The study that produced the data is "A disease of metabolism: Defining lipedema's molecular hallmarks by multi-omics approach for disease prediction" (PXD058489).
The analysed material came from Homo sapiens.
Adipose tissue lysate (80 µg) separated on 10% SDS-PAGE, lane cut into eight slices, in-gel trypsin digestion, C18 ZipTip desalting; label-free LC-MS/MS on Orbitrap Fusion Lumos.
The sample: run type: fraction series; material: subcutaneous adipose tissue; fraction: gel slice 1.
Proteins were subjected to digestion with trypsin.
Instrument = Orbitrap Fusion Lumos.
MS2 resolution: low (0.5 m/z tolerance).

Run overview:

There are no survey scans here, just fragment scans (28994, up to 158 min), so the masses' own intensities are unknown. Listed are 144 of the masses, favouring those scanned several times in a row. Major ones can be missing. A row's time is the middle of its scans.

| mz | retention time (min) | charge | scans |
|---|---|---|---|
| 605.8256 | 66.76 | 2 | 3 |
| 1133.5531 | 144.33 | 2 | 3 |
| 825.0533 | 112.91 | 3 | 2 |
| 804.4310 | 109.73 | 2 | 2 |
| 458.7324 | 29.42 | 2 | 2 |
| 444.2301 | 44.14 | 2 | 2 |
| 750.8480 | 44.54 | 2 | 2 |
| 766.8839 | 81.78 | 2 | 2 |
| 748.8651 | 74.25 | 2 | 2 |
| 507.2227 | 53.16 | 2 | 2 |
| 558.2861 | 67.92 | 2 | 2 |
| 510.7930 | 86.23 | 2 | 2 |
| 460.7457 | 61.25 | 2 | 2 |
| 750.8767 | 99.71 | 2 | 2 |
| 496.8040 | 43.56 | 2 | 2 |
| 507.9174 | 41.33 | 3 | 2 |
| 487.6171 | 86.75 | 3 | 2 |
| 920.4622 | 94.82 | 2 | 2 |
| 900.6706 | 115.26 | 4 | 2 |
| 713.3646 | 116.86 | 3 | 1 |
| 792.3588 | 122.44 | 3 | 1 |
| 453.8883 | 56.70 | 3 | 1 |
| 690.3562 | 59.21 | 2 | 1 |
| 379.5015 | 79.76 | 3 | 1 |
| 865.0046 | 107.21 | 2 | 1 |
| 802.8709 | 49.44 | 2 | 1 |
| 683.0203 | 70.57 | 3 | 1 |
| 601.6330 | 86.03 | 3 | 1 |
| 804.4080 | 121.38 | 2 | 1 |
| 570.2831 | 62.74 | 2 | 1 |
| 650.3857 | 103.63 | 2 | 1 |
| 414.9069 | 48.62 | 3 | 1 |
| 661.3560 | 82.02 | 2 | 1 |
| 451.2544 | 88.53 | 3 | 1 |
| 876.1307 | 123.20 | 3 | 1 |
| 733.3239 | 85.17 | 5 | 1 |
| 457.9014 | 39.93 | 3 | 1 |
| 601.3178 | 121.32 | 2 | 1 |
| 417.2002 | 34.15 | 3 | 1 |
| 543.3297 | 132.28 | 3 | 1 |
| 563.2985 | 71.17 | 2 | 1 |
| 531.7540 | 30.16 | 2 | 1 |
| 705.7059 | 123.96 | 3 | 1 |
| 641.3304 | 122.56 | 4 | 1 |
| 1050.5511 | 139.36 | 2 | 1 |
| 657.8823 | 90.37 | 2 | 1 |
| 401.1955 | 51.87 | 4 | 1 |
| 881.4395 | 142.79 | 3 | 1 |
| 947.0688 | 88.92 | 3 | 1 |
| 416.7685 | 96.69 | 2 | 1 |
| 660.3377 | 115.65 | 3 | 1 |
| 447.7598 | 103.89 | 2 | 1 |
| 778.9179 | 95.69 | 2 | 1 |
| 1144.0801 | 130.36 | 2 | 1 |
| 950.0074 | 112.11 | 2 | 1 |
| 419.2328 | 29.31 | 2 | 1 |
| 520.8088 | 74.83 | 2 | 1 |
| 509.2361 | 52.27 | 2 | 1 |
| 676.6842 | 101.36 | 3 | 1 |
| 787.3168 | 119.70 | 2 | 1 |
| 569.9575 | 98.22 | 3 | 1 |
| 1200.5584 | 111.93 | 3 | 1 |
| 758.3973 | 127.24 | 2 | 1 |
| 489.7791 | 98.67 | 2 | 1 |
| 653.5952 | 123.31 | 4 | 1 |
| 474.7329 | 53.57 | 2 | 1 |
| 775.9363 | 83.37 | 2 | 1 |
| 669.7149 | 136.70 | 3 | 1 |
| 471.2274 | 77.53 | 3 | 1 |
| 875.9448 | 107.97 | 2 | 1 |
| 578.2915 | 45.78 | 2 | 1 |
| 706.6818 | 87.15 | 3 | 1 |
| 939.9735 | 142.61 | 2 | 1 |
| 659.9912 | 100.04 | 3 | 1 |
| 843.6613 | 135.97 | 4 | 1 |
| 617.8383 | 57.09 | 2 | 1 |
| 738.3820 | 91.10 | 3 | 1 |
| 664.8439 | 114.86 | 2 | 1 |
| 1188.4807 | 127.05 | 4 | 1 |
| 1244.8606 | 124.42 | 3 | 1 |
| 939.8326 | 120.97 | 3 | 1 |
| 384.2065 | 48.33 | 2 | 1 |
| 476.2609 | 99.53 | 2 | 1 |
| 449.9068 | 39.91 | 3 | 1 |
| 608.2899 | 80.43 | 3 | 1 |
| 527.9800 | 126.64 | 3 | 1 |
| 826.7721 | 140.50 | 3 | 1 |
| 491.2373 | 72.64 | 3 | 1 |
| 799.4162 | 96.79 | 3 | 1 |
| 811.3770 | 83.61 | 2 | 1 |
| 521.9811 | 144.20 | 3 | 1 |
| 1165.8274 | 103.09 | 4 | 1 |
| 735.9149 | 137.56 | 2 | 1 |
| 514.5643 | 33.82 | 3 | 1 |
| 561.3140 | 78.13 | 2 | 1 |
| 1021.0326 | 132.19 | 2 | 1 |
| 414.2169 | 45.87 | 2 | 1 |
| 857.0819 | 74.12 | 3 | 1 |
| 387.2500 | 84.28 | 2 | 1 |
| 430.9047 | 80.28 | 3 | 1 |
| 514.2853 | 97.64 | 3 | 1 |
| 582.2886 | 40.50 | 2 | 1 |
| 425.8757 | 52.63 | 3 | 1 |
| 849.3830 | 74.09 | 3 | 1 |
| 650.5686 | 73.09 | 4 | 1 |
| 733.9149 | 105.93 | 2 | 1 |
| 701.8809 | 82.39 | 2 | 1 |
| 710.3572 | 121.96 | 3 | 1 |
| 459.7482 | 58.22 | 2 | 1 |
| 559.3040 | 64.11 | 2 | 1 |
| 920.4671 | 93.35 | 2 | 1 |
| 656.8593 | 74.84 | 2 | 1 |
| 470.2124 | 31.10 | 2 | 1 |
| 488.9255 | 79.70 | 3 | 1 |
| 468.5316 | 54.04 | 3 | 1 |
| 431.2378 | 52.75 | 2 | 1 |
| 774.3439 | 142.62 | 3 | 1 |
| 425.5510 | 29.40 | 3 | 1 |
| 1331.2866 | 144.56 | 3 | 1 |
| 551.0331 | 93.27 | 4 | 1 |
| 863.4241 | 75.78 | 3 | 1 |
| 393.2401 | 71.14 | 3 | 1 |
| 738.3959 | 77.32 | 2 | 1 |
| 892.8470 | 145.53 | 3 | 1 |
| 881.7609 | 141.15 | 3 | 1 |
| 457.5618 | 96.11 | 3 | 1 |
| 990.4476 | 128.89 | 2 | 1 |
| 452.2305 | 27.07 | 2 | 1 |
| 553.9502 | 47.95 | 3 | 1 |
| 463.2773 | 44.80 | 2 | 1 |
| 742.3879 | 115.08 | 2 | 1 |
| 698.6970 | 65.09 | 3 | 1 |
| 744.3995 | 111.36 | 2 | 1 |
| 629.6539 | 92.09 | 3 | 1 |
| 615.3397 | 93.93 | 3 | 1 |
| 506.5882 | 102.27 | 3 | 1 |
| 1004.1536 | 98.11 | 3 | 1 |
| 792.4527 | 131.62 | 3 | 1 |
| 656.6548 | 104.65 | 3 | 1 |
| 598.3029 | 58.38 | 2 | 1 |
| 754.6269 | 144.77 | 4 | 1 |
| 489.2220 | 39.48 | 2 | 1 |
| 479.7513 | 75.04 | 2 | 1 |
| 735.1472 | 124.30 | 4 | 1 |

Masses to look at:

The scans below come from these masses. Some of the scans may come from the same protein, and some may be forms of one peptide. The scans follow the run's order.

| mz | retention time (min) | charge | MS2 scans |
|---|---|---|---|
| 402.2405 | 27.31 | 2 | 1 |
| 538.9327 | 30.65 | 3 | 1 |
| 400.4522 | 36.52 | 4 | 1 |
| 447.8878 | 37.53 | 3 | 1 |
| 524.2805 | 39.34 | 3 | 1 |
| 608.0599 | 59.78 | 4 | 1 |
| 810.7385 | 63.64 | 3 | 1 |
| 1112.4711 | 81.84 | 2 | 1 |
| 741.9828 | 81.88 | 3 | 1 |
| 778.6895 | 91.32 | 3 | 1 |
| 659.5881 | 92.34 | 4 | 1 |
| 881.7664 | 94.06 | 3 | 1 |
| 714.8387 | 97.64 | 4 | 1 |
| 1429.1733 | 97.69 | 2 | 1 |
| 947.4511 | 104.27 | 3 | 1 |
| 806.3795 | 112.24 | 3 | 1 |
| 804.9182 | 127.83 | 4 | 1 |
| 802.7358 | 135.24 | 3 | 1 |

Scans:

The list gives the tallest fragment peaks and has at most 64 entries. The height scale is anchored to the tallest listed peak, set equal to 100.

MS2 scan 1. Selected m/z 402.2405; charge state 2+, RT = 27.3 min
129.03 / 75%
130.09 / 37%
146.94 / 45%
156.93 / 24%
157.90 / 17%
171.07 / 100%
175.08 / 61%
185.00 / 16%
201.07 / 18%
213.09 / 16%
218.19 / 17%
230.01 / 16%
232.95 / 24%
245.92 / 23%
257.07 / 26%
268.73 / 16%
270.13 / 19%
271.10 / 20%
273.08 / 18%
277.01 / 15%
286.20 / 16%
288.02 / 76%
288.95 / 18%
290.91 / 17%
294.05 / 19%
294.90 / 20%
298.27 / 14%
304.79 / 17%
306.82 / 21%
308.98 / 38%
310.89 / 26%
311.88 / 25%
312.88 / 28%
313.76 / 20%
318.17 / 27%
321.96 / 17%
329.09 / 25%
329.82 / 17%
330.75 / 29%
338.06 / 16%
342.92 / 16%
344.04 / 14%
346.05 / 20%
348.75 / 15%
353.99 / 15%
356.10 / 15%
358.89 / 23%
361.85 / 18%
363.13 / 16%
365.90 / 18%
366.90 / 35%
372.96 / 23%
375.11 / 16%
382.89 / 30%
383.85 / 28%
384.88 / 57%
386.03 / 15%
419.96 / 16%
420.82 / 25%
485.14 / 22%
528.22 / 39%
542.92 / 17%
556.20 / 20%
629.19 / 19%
Best candidate: SSAAAKLR 90%
From: Centromere protein V (CENPV, Q7Z7K6)
Fragment ions: a2 = 146.94, b2-H2O or y1-H2O = 156.93, y1 or b2 = 175.08, b3 = 245.92, y2-H2O = 270.13, y2 = 288.02, b7 or y6 = 629.19

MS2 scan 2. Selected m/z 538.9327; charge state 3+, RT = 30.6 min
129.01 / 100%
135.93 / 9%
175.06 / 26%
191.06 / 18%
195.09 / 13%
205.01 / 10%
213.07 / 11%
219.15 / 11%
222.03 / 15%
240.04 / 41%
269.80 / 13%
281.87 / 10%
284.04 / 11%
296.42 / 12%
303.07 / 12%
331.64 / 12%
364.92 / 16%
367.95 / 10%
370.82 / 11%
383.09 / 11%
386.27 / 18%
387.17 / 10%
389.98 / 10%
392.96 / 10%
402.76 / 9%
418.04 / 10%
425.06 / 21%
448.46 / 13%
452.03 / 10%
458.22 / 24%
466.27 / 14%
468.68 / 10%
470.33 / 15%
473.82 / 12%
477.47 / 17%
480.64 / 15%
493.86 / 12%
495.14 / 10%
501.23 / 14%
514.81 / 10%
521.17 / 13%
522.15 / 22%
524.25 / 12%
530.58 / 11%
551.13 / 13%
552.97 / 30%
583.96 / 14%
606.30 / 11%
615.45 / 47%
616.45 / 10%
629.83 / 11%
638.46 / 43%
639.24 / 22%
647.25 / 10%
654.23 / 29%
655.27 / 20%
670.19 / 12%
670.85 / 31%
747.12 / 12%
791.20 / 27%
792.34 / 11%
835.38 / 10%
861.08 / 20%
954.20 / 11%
Best candidate: EKQGAM[Oxidation]YHTQHLR 99%
From: Tensin-1 (TNS1, Q9HBL0)
Fragment ions: imm Y = 135.93, y1 = 175.06, b4(2+) = 222.03, b2-H2O = 240.04, b3-H2O or y8(3+) = 367.95, y3 or b4-H2O = 425.06, y8(2+) = 551.13, y10(2+) = 615.45, y5 = 654.23, y6 = 791.20, y6+i = 792.34, y7 = 954.20

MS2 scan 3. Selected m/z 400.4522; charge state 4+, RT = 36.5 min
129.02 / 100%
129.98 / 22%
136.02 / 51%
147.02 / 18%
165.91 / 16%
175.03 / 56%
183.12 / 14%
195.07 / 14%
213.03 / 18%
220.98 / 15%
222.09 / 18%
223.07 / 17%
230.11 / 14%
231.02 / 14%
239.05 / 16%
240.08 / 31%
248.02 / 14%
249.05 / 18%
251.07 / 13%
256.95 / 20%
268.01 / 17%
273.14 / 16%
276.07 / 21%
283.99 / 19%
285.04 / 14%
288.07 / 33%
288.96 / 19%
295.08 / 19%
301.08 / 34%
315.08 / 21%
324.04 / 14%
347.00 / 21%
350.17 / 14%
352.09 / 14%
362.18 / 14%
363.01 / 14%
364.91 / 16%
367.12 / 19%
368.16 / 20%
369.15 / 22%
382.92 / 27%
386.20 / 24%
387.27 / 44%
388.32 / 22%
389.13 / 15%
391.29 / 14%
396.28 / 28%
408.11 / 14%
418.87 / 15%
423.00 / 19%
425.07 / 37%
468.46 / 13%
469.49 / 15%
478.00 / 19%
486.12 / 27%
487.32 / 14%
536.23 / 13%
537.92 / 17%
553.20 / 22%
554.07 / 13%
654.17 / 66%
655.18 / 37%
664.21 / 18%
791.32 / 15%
Relative to scan 2, this peptide measures about 16.00 Da lighter. The peaks in common include scan 2's b4(2+), y1, y5 and y6.
Best candidate: EKQGAMYHTQHLR 99%
From: Tensin-1 (TNS1, Q9HBL0)
Fragment ions: imm Y = 136.02, y1 = 175.03, b4(2+) = 222.09, a2 = 230.11, b2-H2O = 240.08, y2 = 288.07, b3 or y9(3+) = 386.20, y3 = 425.07, y4-NH3 = 536.23, y4 = 553.20, y5 = 654.17, y5+i = 655.18, y6 = 791.32

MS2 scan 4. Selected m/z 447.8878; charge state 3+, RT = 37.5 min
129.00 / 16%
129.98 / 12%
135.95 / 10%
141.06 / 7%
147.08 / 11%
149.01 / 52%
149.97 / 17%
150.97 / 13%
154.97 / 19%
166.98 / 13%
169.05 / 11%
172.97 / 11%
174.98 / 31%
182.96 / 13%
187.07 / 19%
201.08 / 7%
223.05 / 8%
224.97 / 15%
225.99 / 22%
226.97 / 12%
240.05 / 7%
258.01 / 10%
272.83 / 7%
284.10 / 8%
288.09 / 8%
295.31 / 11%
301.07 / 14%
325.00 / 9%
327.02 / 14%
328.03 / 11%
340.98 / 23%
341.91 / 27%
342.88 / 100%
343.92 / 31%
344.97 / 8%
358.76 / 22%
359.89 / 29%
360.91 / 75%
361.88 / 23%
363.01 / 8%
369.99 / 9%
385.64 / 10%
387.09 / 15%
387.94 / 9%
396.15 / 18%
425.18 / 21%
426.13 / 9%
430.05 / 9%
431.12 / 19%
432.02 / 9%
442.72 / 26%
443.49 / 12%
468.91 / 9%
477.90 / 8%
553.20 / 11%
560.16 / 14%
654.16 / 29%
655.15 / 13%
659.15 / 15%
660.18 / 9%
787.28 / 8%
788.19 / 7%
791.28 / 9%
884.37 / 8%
Relative to scan 3, the neutral mass is about 257.14 Da lighter. Shared peaks include that scan's y1, y2, y3, y4, y5 and y6.
Best candidate: QGAMYHTQHLR 99%
From: Tensin-1 (TNS1, Q9HBL0)
Fragment ions: imm Y = 135.95, y1 = 174.98, b3-NH3 = 240.05, y2 = 288.09, b4-H2O = 369.99, y6(2+) = 396.15, y3 = 425.18, y7(2+) = 477.90, y4 = 553.20, y5 = 654.16, y5+i = 655.15, y6 = 791.28

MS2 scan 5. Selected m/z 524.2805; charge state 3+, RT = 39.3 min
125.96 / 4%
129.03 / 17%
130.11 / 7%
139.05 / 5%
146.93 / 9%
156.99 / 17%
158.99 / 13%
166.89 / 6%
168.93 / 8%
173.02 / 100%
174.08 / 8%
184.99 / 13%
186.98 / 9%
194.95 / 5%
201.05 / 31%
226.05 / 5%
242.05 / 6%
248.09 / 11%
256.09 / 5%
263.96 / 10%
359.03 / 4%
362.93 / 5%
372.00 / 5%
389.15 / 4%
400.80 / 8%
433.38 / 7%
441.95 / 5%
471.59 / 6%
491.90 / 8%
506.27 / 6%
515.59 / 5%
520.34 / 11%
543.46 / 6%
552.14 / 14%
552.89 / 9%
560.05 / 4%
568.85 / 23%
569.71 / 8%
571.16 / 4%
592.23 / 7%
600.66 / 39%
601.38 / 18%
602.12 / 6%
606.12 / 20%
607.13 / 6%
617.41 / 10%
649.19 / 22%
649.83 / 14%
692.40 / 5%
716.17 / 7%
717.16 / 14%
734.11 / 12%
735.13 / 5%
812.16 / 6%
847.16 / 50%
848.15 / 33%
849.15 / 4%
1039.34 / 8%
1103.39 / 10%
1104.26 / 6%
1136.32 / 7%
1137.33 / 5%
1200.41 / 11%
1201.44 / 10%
Best candidate: VSSPPPTIM[Oxidation]QQNKK 90%
From: Tensin-1 (TNS1, Q9HBL0)
Fragment ions: y1-H2O = 129.03, y1 = 146.93, a2 = 158.99, b2 = 186.98, b3-H2O = 256.09, y3 = 389.15, y9(2+) = 552.14, y10(2+) = 600.66, y11(2+) = 649.83, y9 = 1103.39, y9+i = 1104.26, y10 = 1200.41, y10+i = 1201.44

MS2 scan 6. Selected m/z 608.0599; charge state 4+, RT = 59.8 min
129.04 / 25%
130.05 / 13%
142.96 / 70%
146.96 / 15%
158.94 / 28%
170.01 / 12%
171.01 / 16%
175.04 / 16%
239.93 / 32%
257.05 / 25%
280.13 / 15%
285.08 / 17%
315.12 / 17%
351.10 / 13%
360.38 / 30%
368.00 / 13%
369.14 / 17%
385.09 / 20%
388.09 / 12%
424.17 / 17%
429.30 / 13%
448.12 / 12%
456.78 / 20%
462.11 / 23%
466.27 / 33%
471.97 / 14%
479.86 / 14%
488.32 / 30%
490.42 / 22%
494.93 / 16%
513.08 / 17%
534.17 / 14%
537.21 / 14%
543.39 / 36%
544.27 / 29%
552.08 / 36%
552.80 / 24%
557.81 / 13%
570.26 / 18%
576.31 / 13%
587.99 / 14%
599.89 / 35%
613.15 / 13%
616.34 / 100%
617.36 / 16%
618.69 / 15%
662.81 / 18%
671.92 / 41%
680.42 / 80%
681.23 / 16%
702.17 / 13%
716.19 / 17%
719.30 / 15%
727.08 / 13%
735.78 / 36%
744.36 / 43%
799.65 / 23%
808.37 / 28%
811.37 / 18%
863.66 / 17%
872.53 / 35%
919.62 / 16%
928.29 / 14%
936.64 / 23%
Best candidate: GLNSWQQQQQQQQQPRPPPR 99%
From: Tensin-1 (TNS1, Q9HBL0)
Fragment ions: imm W = 158.94, b2 = 171.01, y1 = 175.04, b3 = 285.08, y6(2+) = 360.38, y3 = 369.14, y4 = 466.27, b10(2+) = 599.89, y10(2+) = 616.34, y11(2+) = 680.42, y6 = 719.30, y12(2+) = 744.36, y13(2+) = 808.37, y14(2+) = 872.53, y15(2+) = 936.64

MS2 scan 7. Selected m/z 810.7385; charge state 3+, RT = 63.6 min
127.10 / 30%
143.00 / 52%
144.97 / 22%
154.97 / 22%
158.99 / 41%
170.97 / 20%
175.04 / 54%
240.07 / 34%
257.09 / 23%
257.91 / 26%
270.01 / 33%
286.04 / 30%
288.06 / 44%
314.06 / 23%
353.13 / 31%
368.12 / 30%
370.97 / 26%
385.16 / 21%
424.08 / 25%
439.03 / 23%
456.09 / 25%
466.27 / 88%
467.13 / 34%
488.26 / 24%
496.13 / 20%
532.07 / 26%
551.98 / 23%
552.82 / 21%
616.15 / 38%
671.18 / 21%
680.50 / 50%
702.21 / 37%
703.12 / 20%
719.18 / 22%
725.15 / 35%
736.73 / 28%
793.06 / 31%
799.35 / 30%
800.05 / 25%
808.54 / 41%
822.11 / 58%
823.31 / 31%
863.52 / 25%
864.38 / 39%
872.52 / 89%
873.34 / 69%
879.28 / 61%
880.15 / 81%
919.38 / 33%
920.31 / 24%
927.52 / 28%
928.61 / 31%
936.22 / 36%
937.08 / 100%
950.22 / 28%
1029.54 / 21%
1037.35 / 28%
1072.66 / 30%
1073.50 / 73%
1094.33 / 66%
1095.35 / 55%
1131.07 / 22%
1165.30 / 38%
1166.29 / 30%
Against scan 6, this peptide measures about 0.98 Da heavier. Recurring here: that scan's b2, y1, y4, y10(2+), y11(2+), y13(2+) and y14(2+).
Best candidate: GLN[Deamidated]SWQQQQQQQQQPRPPPR 80%; alternatively GLNSWQ[Deamidated]QQQQQQQQPRPPPR 10%
From: Tensin-1 (TNS1, Q9HBL0)
Fragment ions (top candidate): a2 = 143.00, imm W = 158.99, b2 = 170.97, y1 = 175.04, b3 = 286.04, y4 = 466.27, y4+i = 467.13, y8(2+) = 488.26, y10(2+) = 616.15, y11(2+) = 680.50, y13(2+) = 808.54, y14(2+) = 872.52, y16(2+) = 1029.54, y17(2+) = 1073.50

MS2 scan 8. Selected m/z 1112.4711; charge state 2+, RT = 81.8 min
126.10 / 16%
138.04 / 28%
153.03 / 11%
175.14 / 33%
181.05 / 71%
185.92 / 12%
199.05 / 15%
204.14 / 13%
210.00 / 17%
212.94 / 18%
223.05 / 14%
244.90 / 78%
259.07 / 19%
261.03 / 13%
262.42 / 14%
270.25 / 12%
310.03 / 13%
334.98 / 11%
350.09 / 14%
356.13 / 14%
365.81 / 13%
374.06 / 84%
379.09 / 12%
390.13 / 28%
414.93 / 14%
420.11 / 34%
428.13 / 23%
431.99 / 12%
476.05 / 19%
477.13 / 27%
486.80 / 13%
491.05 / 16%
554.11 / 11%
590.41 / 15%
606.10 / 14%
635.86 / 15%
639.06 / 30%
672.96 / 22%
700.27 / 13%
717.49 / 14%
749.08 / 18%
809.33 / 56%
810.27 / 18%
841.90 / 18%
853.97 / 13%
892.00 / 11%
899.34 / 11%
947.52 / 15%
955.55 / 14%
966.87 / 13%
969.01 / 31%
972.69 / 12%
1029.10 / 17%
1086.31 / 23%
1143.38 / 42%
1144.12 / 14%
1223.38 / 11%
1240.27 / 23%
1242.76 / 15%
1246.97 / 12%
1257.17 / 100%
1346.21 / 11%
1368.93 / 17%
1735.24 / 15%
Best candidate: SYPM[Oxidation]EPM[Oxidation]VNGGGYPYESASR 90%
From: Tensin-1 (TNS1, Q9HBL0)
Fragment ions: y1 = 175.14, a2 = 223.05, y4 = 420.11, b4-H2O = 477.13, b5-H2O = 606.10, y7 = 809.33, y7+i = 810.27, y9 = 1029.10, y10 = 1086.31, y11 = 1143.38, y12 = 1257.17

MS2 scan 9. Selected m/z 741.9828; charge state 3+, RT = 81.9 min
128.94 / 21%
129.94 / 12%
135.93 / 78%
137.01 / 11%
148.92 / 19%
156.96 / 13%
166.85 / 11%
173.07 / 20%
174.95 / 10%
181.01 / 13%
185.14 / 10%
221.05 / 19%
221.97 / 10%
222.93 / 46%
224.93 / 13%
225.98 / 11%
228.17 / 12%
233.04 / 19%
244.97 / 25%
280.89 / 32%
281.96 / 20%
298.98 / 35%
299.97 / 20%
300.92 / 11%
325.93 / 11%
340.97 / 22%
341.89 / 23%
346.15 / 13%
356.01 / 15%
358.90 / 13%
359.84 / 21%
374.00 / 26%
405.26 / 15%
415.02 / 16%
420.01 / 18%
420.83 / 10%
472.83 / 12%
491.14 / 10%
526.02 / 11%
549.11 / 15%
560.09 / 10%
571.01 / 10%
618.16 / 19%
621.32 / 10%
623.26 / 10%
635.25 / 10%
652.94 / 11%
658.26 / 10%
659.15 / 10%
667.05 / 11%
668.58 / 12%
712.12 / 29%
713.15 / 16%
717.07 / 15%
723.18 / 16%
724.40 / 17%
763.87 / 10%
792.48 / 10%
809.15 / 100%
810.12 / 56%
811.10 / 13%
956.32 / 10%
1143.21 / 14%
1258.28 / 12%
The same neutral mass as scan 8, in a different charge state and at about the same time. The peaks in common include that scan's y1, y4, y7 and y11.
Best candidate: SYPM[Oxidation]EPM[Oxidation]VNGGGYPYESASR 90%
From: Tensin-1 (TNS1, Q9HBL0)
Fragment ions: imm Y = 135.93, y1-H2O = 156.96, y1 = 174.95, a2 = 222.93, y2-NH3 = 244.97, y7(2+) = 405.26, y4 = 420.01, y5 = 549.11, y6 = 712.12, y6+i = 713.15, y7 = 809.15, y7+i = 810.12, y11 = 1143.21

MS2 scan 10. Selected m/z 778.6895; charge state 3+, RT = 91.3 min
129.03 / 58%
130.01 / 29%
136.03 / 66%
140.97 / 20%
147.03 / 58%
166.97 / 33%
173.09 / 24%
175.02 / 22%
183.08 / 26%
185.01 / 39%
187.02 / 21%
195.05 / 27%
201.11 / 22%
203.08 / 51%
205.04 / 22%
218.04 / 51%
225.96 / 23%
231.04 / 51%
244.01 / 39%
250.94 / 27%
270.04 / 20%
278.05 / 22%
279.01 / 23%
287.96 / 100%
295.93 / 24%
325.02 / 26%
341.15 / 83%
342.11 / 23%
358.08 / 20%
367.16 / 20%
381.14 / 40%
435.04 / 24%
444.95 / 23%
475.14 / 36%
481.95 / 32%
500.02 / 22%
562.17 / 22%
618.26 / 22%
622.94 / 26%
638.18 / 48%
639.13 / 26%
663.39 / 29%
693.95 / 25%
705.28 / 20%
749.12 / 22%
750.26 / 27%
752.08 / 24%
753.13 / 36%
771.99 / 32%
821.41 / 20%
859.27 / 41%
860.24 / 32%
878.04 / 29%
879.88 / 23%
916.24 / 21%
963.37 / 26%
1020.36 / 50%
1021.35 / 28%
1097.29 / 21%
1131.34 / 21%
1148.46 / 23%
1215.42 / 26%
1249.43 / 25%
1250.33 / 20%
Best candidate: DDGM[Oxidation]EEVVGHTQGPLDGSLYAK 99%
From: Tensin-1 (TNS1, Q9HBL0)
Fragment ions: y1-H2O = 129.03, imm Y = 136.03, y1 = 147.03, y2-NH3 = 201.11, a2 = 203.08, y2 = 218.04, b2 = 231.04, b3-H2O = 270.04, b3 = 287.96, y3 = 381.14, b4 = 435.04, y14(3+) = 481.95, y6 = 638.18, y6+i = 639.13, y13(2+) = 693.95, y7 = 753.13, y15(2+) = 771.99, y16(2+) = 821.41, y9 = 963.37, y10 = 1020.36, y10+i = 1021.35, y11 = 1148.46, y12 = 1249.43, y12+i = 1250.33

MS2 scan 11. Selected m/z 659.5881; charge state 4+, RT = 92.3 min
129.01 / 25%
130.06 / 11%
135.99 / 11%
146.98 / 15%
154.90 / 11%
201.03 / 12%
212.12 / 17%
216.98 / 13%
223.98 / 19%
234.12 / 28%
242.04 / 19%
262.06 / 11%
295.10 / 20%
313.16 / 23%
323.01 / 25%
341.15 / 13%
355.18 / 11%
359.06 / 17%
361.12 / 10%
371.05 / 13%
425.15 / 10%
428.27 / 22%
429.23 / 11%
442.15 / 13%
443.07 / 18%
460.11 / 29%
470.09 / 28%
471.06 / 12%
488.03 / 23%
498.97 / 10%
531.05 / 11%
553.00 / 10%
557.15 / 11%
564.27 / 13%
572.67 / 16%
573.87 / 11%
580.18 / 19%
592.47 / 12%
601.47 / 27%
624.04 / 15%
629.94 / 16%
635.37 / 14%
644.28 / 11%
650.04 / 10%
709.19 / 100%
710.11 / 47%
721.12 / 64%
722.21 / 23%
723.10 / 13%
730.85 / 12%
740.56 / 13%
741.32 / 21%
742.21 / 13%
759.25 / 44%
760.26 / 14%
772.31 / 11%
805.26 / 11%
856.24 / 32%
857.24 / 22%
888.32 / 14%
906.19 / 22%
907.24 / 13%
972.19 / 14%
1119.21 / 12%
Best candidate: M[Oxidation]NNKPLFLHHVIM[Oxidation]HGIPNFESK 98%
From: Tensin-1 (TNS1, Q9HBL0)
Fragment ions: y1-H2O = 129.01, y1 = 146.98, y2 = 234.12, b2 = 262.06, b3-NH3 = 359.06, b8(2+) or b12(3+) = 488.03, b15(3+) or b5 = 601.47, y6 = 721.12, y6+i = 722.21, b12(2+) = 730.85, y15(2+) = 888.32

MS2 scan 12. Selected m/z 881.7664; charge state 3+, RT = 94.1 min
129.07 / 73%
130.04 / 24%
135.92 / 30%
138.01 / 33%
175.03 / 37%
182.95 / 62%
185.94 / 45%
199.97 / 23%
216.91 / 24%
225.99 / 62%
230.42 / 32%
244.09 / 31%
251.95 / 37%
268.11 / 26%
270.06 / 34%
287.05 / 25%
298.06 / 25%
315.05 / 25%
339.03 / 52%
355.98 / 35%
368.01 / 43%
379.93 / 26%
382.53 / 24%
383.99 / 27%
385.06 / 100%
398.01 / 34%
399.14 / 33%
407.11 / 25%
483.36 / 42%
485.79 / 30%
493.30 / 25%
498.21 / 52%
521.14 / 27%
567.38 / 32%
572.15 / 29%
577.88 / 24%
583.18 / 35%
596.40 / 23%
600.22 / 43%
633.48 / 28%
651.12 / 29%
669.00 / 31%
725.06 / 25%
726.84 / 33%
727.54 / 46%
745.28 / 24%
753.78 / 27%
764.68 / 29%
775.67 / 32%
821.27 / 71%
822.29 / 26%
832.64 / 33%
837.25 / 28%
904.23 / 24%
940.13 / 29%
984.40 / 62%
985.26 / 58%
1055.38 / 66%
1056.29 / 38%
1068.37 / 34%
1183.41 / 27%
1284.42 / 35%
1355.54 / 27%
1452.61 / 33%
Best candidate: AQDSEPK[Carbamyl]SFSAPATQAYGHEIPLR 85%
From: Tensin-1 (TNS1, Q9HBL0)
Fragment ions: imm Y = 135.92, y1 = 175.03, b2-NH3 = 182.95, b2 = 199.97, y2-H2O = 270.06, a3 = 287.05, b3 = 315.05, y6(2+) = 382.53, b4-H2O = 383.99, y3 = 385.06, y4 = 498.21, b11(2+) = 596.40, y13(2+) = 726.84, y7 = 821.27, y7+i = 822.29, b18(2+) = 940.13, y8 = 984.40, y9 = 1055.38, y9+i = 1056.29, y10 = 1183.41, y11 = 1284.42, y12 = 1355.54, y13 = 1452.61

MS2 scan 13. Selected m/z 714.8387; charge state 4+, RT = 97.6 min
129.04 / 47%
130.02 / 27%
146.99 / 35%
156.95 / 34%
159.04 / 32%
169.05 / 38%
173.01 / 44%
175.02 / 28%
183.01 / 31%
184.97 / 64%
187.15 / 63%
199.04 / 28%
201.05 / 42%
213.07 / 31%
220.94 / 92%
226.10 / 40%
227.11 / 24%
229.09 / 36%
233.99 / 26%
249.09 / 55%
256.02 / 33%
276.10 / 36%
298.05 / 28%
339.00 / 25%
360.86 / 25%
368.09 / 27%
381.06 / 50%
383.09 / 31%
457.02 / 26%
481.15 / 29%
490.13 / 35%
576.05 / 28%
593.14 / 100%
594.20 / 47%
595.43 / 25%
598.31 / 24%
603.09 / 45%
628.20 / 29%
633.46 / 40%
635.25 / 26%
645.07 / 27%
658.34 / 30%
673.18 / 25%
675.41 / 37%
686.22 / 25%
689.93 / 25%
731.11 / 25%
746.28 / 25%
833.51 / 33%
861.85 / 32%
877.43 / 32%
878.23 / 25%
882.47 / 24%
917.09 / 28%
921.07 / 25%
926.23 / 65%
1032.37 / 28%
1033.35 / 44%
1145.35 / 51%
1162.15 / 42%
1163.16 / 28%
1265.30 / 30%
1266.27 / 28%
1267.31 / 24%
Best candidate: VSSPVASGM[Oxidation]SSPSGGSTVSFSHTLPDFSK 90%
From: Tensin-1 (TNS1, Q9HBL0)
Fragment ions: y1-H2O = 129.04, y1 = 146.99, a2 = 159.04, b2 = 187.15, y2 = 233.99, b3-H2O = 256.02, y3 = 381.06, y5 = 593.14, y5+i = 594.20, b7 = 628.20, y11(2+) = 633.46, y26(3+) = 861.85, y17(2+) = 877.43, y18(2+) = 926.23, y11 = 1265.30, y11+i = 1266.27

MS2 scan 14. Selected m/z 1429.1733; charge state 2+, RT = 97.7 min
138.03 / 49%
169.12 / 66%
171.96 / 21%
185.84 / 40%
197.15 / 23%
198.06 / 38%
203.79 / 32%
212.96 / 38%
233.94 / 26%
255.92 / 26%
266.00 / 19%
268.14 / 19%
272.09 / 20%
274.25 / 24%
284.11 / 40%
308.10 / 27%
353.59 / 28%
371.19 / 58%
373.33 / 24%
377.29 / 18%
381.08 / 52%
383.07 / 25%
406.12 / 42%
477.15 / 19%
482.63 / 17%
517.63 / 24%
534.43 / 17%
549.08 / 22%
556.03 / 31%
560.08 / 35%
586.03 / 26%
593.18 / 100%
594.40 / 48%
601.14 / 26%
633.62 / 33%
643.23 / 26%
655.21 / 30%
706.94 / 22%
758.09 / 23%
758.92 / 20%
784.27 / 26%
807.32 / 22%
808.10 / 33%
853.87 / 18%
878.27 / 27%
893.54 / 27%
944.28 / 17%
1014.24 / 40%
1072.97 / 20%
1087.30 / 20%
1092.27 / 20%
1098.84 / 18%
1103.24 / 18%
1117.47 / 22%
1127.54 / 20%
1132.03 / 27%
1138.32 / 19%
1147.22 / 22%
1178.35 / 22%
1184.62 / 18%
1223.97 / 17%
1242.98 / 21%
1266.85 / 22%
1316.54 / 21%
Best candidate: VSSPVASGM[Oxidation]SSPSGGSTVSFSHTLPDFSK with an M+1 precursor 80%
From: Tensin-1 (TNS1, Q9HBL0), if the peptide is right
Fragment ions: b2-H2O = 169.12, y2 = 233.94, b3-H2O = 255.92, b3 = 274.25, b4 = 371.19, y3 = 381.08, y5 = 593.18, y7 = 807.32, y8 = 944.28, b12 = 1103.24, y10 = 1178.35

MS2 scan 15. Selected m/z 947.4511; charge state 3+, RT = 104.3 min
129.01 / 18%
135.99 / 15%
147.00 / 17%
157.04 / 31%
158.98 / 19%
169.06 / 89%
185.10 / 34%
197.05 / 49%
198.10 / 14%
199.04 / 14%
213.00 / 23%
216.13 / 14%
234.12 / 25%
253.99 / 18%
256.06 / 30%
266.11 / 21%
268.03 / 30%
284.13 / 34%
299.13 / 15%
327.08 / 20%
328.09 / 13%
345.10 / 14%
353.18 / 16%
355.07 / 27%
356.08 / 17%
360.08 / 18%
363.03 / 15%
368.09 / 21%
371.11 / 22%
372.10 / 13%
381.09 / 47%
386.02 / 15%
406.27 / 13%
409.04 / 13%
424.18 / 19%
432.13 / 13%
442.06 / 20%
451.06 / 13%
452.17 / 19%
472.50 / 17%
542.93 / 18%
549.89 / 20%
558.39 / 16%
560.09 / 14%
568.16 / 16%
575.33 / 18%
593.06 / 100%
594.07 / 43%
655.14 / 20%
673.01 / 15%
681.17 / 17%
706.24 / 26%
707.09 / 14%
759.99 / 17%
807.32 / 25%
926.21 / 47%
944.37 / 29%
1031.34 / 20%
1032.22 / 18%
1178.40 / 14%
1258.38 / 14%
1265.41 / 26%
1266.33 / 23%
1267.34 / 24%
Compared with scan 13, the neutral mass is about 15.99 Da lighter. Recurring here: scan 13's y1, y2, y3, y5, y11 and y18(2+).
Best candidate: VSSPVASGMSSPSGGSTVSFSHTLPDFSK 90%
From: Tensin-1 (TNS1, Q9HBL0)
Fragment ions: y1-H2O = 129.01, y1 = 147.00, a2 = 158.98, b2-H2O = 169.06, y2 = 234.12, b3-H2O = 256.06, b4 = 371.11, y3 = 381.09, b5-H2O = 452.17, y5 = 593.06, y5+i = 594.07, y6 = 706.24, y6+i = 707.09, y7 = 807.32, y18(2+) = 926.21, y8 = 944.37, y9 = 1031.34, y10 = 1178.40, y11 = 1265.41, y11+i = 1266.33

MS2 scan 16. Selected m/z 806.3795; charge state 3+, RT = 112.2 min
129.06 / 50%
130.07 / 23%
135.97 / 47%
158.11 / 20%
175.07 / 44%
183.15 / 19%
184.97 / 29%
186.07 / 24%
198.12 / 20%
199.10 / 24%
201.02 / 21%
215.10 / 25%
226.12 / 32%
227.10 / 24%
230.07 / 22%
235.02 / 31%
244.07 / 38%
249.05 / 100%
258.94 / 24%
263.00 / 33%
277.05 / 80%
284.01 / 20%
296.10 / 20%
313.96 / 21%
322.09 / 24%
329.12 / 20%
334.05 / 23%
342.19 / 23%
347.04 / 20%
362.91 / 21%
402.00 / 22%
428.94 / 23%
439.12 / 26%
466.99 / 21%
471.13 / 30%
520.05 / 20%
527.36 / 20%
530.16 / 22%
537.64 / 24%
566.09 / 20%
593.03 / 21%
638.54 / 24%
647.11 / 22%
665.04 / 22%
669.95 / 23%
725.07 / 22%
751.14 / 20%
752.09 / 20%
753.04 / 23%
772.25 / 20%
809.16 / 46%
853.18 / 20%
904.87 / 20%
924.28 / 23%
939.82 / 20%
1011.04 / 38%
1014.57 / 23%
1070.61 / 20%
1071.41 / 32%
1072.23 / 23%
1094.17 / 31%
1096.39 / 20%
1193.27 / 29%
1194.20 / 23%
Best candidate: FELGSSSIAHMVM[Oxidation]GTTNQFSTR 55%; alternatively FELGSSSIAHM[Oxidation]VMGTTNQFSTR 35%
From: Endoplasmic reticulum aminopeptidase 1 (ERAP1, Q9NZ08)
Fragment ions (top candidate): y1-NH3 = 158.11, y1 = 175.07, a2 = 249.05, b2 = 277.05, y7 = 853.18, y19(2+) = 1014.57, b20(2+) or y20(2+) = 1071.41

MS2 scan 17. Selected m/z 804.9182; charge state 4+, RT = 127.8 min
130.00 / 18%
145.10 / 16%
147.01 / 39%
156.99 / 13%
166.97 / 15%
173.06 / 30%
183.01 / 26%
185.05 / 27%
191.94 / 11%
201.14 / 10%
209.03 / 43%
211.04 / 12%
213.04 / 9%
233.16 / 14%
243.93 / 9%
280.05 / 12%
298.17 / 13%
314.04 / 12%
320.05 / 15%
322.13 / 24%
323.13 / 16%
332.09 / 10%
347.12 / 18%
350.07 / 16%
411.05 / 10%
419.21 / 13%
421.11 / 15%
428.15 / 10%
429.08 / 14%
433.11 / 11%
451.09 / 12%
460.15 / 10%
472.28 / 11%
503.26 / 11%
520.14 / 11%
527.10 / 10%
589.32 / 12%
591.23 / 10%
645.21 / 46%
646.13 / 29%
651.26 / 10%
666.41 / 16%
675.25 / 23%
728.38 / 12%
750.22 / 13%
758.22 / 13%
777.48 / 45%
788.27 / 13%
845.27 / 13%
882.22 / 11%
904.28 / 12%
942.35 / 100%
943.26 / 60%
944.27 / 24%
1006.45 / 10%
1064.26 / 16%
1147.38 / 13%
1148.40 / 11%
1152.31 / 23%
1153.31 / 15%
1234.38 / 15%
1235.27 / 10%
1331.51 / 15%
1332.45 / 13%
Best candidate: AHLESLVASRPS[Phospho]PQPLAETPIPSLPEFPR 85%; alternatively AHLESLVAS[Phospho]RPSPQPLAETPIPSLPEFPR 10%
From: Tensin-1 (TNS1, Q9HBL0)
Fragment ions (top candidate): y1-H2O = 156.99, b2 = 209.03, b3 = 322.13, b8(2+) = 411.05, y3 = 419.21, b4-H2O = 433.11, b4 = 451.09, b5-H2O = 520.14, y5 = 645.21, b6 = 651.26, b14-H3PO4(2+) = 728.38, b7 = 750.22, y6 = 758.22, b14(2+) = 777.48, y7 = 845.27, b16(2+) = 882.22, y8 = 942.35, y8+i = 943.26, y22(2+) or y23-H3PO4(2+) = 1234.38

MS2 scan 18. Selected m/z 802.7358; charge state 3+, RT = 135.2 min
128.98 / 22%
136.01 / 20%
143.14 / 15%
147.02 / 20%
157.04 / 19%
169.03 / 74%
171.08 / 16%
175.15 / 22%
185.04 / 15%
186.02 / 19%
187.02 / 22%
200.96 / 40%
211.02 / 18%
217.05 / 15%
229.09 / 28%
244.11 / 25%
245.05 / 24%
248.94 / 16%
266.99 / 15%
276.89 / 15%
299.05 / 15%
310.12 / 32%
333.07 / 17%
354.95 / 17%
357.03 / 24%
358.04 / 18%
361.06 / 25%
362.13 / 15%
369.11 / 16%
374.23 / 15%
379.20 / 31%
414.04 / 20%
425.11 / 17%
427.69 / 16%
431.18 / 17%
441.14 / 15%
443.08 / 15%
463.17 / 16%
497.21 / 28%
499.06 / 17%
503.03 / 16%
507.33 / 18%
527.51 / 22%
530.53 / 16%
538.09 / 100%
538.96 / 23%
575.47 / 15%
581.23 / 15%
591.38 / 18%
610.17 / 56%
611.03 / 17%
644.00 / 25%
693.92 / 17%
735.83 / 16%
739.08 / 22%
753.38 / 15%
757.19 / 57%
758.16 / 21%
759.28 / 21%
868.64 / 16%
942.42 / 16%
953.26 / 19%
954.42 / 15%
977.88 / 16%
Best candidate: HETEIM[Oxidation]PVFQGLNELIPMYK with an M+1 precursor 99%
From: Endoplasmic reticulum aminopeptidase 1 (ERAP1, Q9NZ08)
Fragment ions: y1-H2O = 128.98, imm Y = 136.01, y1 = 147.02, b4(2+) or b2-H2O = 248.94, b2 = 266.99, y2 = 310.12, b6(2+) = 379.20, b7(2+) = 427.69, y3 = 441.14, y4 = 538.09, y4+i = 538.96, b5 = 610.17, b5+i = 611.03, b6 = 757.19, b6+i = 758.16, b8 = 953.26, b8+i = 954.42

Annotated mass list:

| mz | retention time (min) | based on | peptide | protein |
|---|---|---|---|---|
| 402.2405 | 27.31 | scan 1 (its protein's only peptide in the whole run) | SSAAAKLR | CENPV (rests on one peptide) |
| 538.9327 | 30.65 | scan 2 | EKQGAM[Oxidation]YHTQHLR | TNS1 |
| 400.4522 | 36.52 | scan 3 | EKQGAMYHTQHLR | TNS1 |
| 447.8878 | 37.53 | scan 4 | QGAMYHTQHLR | TNS1 |
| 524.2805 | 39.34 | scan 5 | VSSPPPTIM[Oxidation]QQNKK | TNS1 |
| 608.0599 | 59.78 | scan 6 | GLNSWQQQQQQQQQPRPPPR | TNS1 |
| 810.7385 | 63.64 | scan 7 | GLN[Deamidated]SWQQQQQQQQQPRPPPR (site uncertain) | TNS1 |
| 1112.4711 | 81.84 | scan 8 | SYPM[Oxidation]EPM[Oxidation]VNGGGYPYESASR | TNS1 |
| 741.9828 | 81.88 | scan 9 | SYPM[Oxidation]EPM[Oxidation]VNGGGYPYESASR | TNS1 |
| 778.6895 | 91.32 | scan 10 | DDGM[Oxidation]EEVVGHTQGPLDGSLYAK | TNS1 |
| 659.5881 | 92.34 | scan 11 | M[Oxidation]NNKPLFLHHVIM[Oxidation]HGIPNFESK | TNS1 |
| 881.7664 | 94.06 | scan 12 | AQDSEPK[Carbamyl]SFSAPATQAYGHEIPLR | TNS1 |
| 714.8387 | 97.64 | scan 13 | VSSPVASGM[Oxidation]SSPSGGSTVSFSHTLPDFSK | TNS1 |
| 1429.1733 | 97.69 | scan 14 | VSSPVASGM[Oxidation]SSPSGGSTVSFSHTLPDFSK with an M+1 precursor (uncertain) | TNS1, if the peptide is right |
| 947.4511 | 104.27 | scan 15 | VSSPVASGMSSPSGGSTVSFSHTLPDFSK | TNS1 |
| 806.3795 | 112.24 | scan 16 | FELGSSSIAHMVM[Oxidation]GTTNQFSTR (site uncertain) | ERAP1 |
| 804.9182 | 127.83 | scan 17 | AHLESLVASRPS[Phospho]PQPLAETPIPSLPEFPR (site uncertain) | TNS1 |
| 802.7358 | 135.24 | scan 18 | HETEIM[Oxidation]PVFQGLNELIPMYK with an M+1 precursor | ERAP1 |

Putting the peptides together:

- Scans 2, 3, 4, 5, 6, 7, 8, 9, 10, 11, 12, 13, 15 and 17: 10 peptides of Tensin-1 (TNS1, Q9HBL0). These scans cover residues 304-325, 472-493, 577-589, 672-691, 771-790, 795-823, 1143-1166, 1515-1543 and 1607-1620 of its 1839 residues. Scan 14 may belong here too.
- Scans 16 and 18: 2 peptides of Endoplasmic reticulum aminopeptidase 1 (ERAP1, Q9NZ08). These scans cover residues 666-685 and 864-885 of its 941 residues.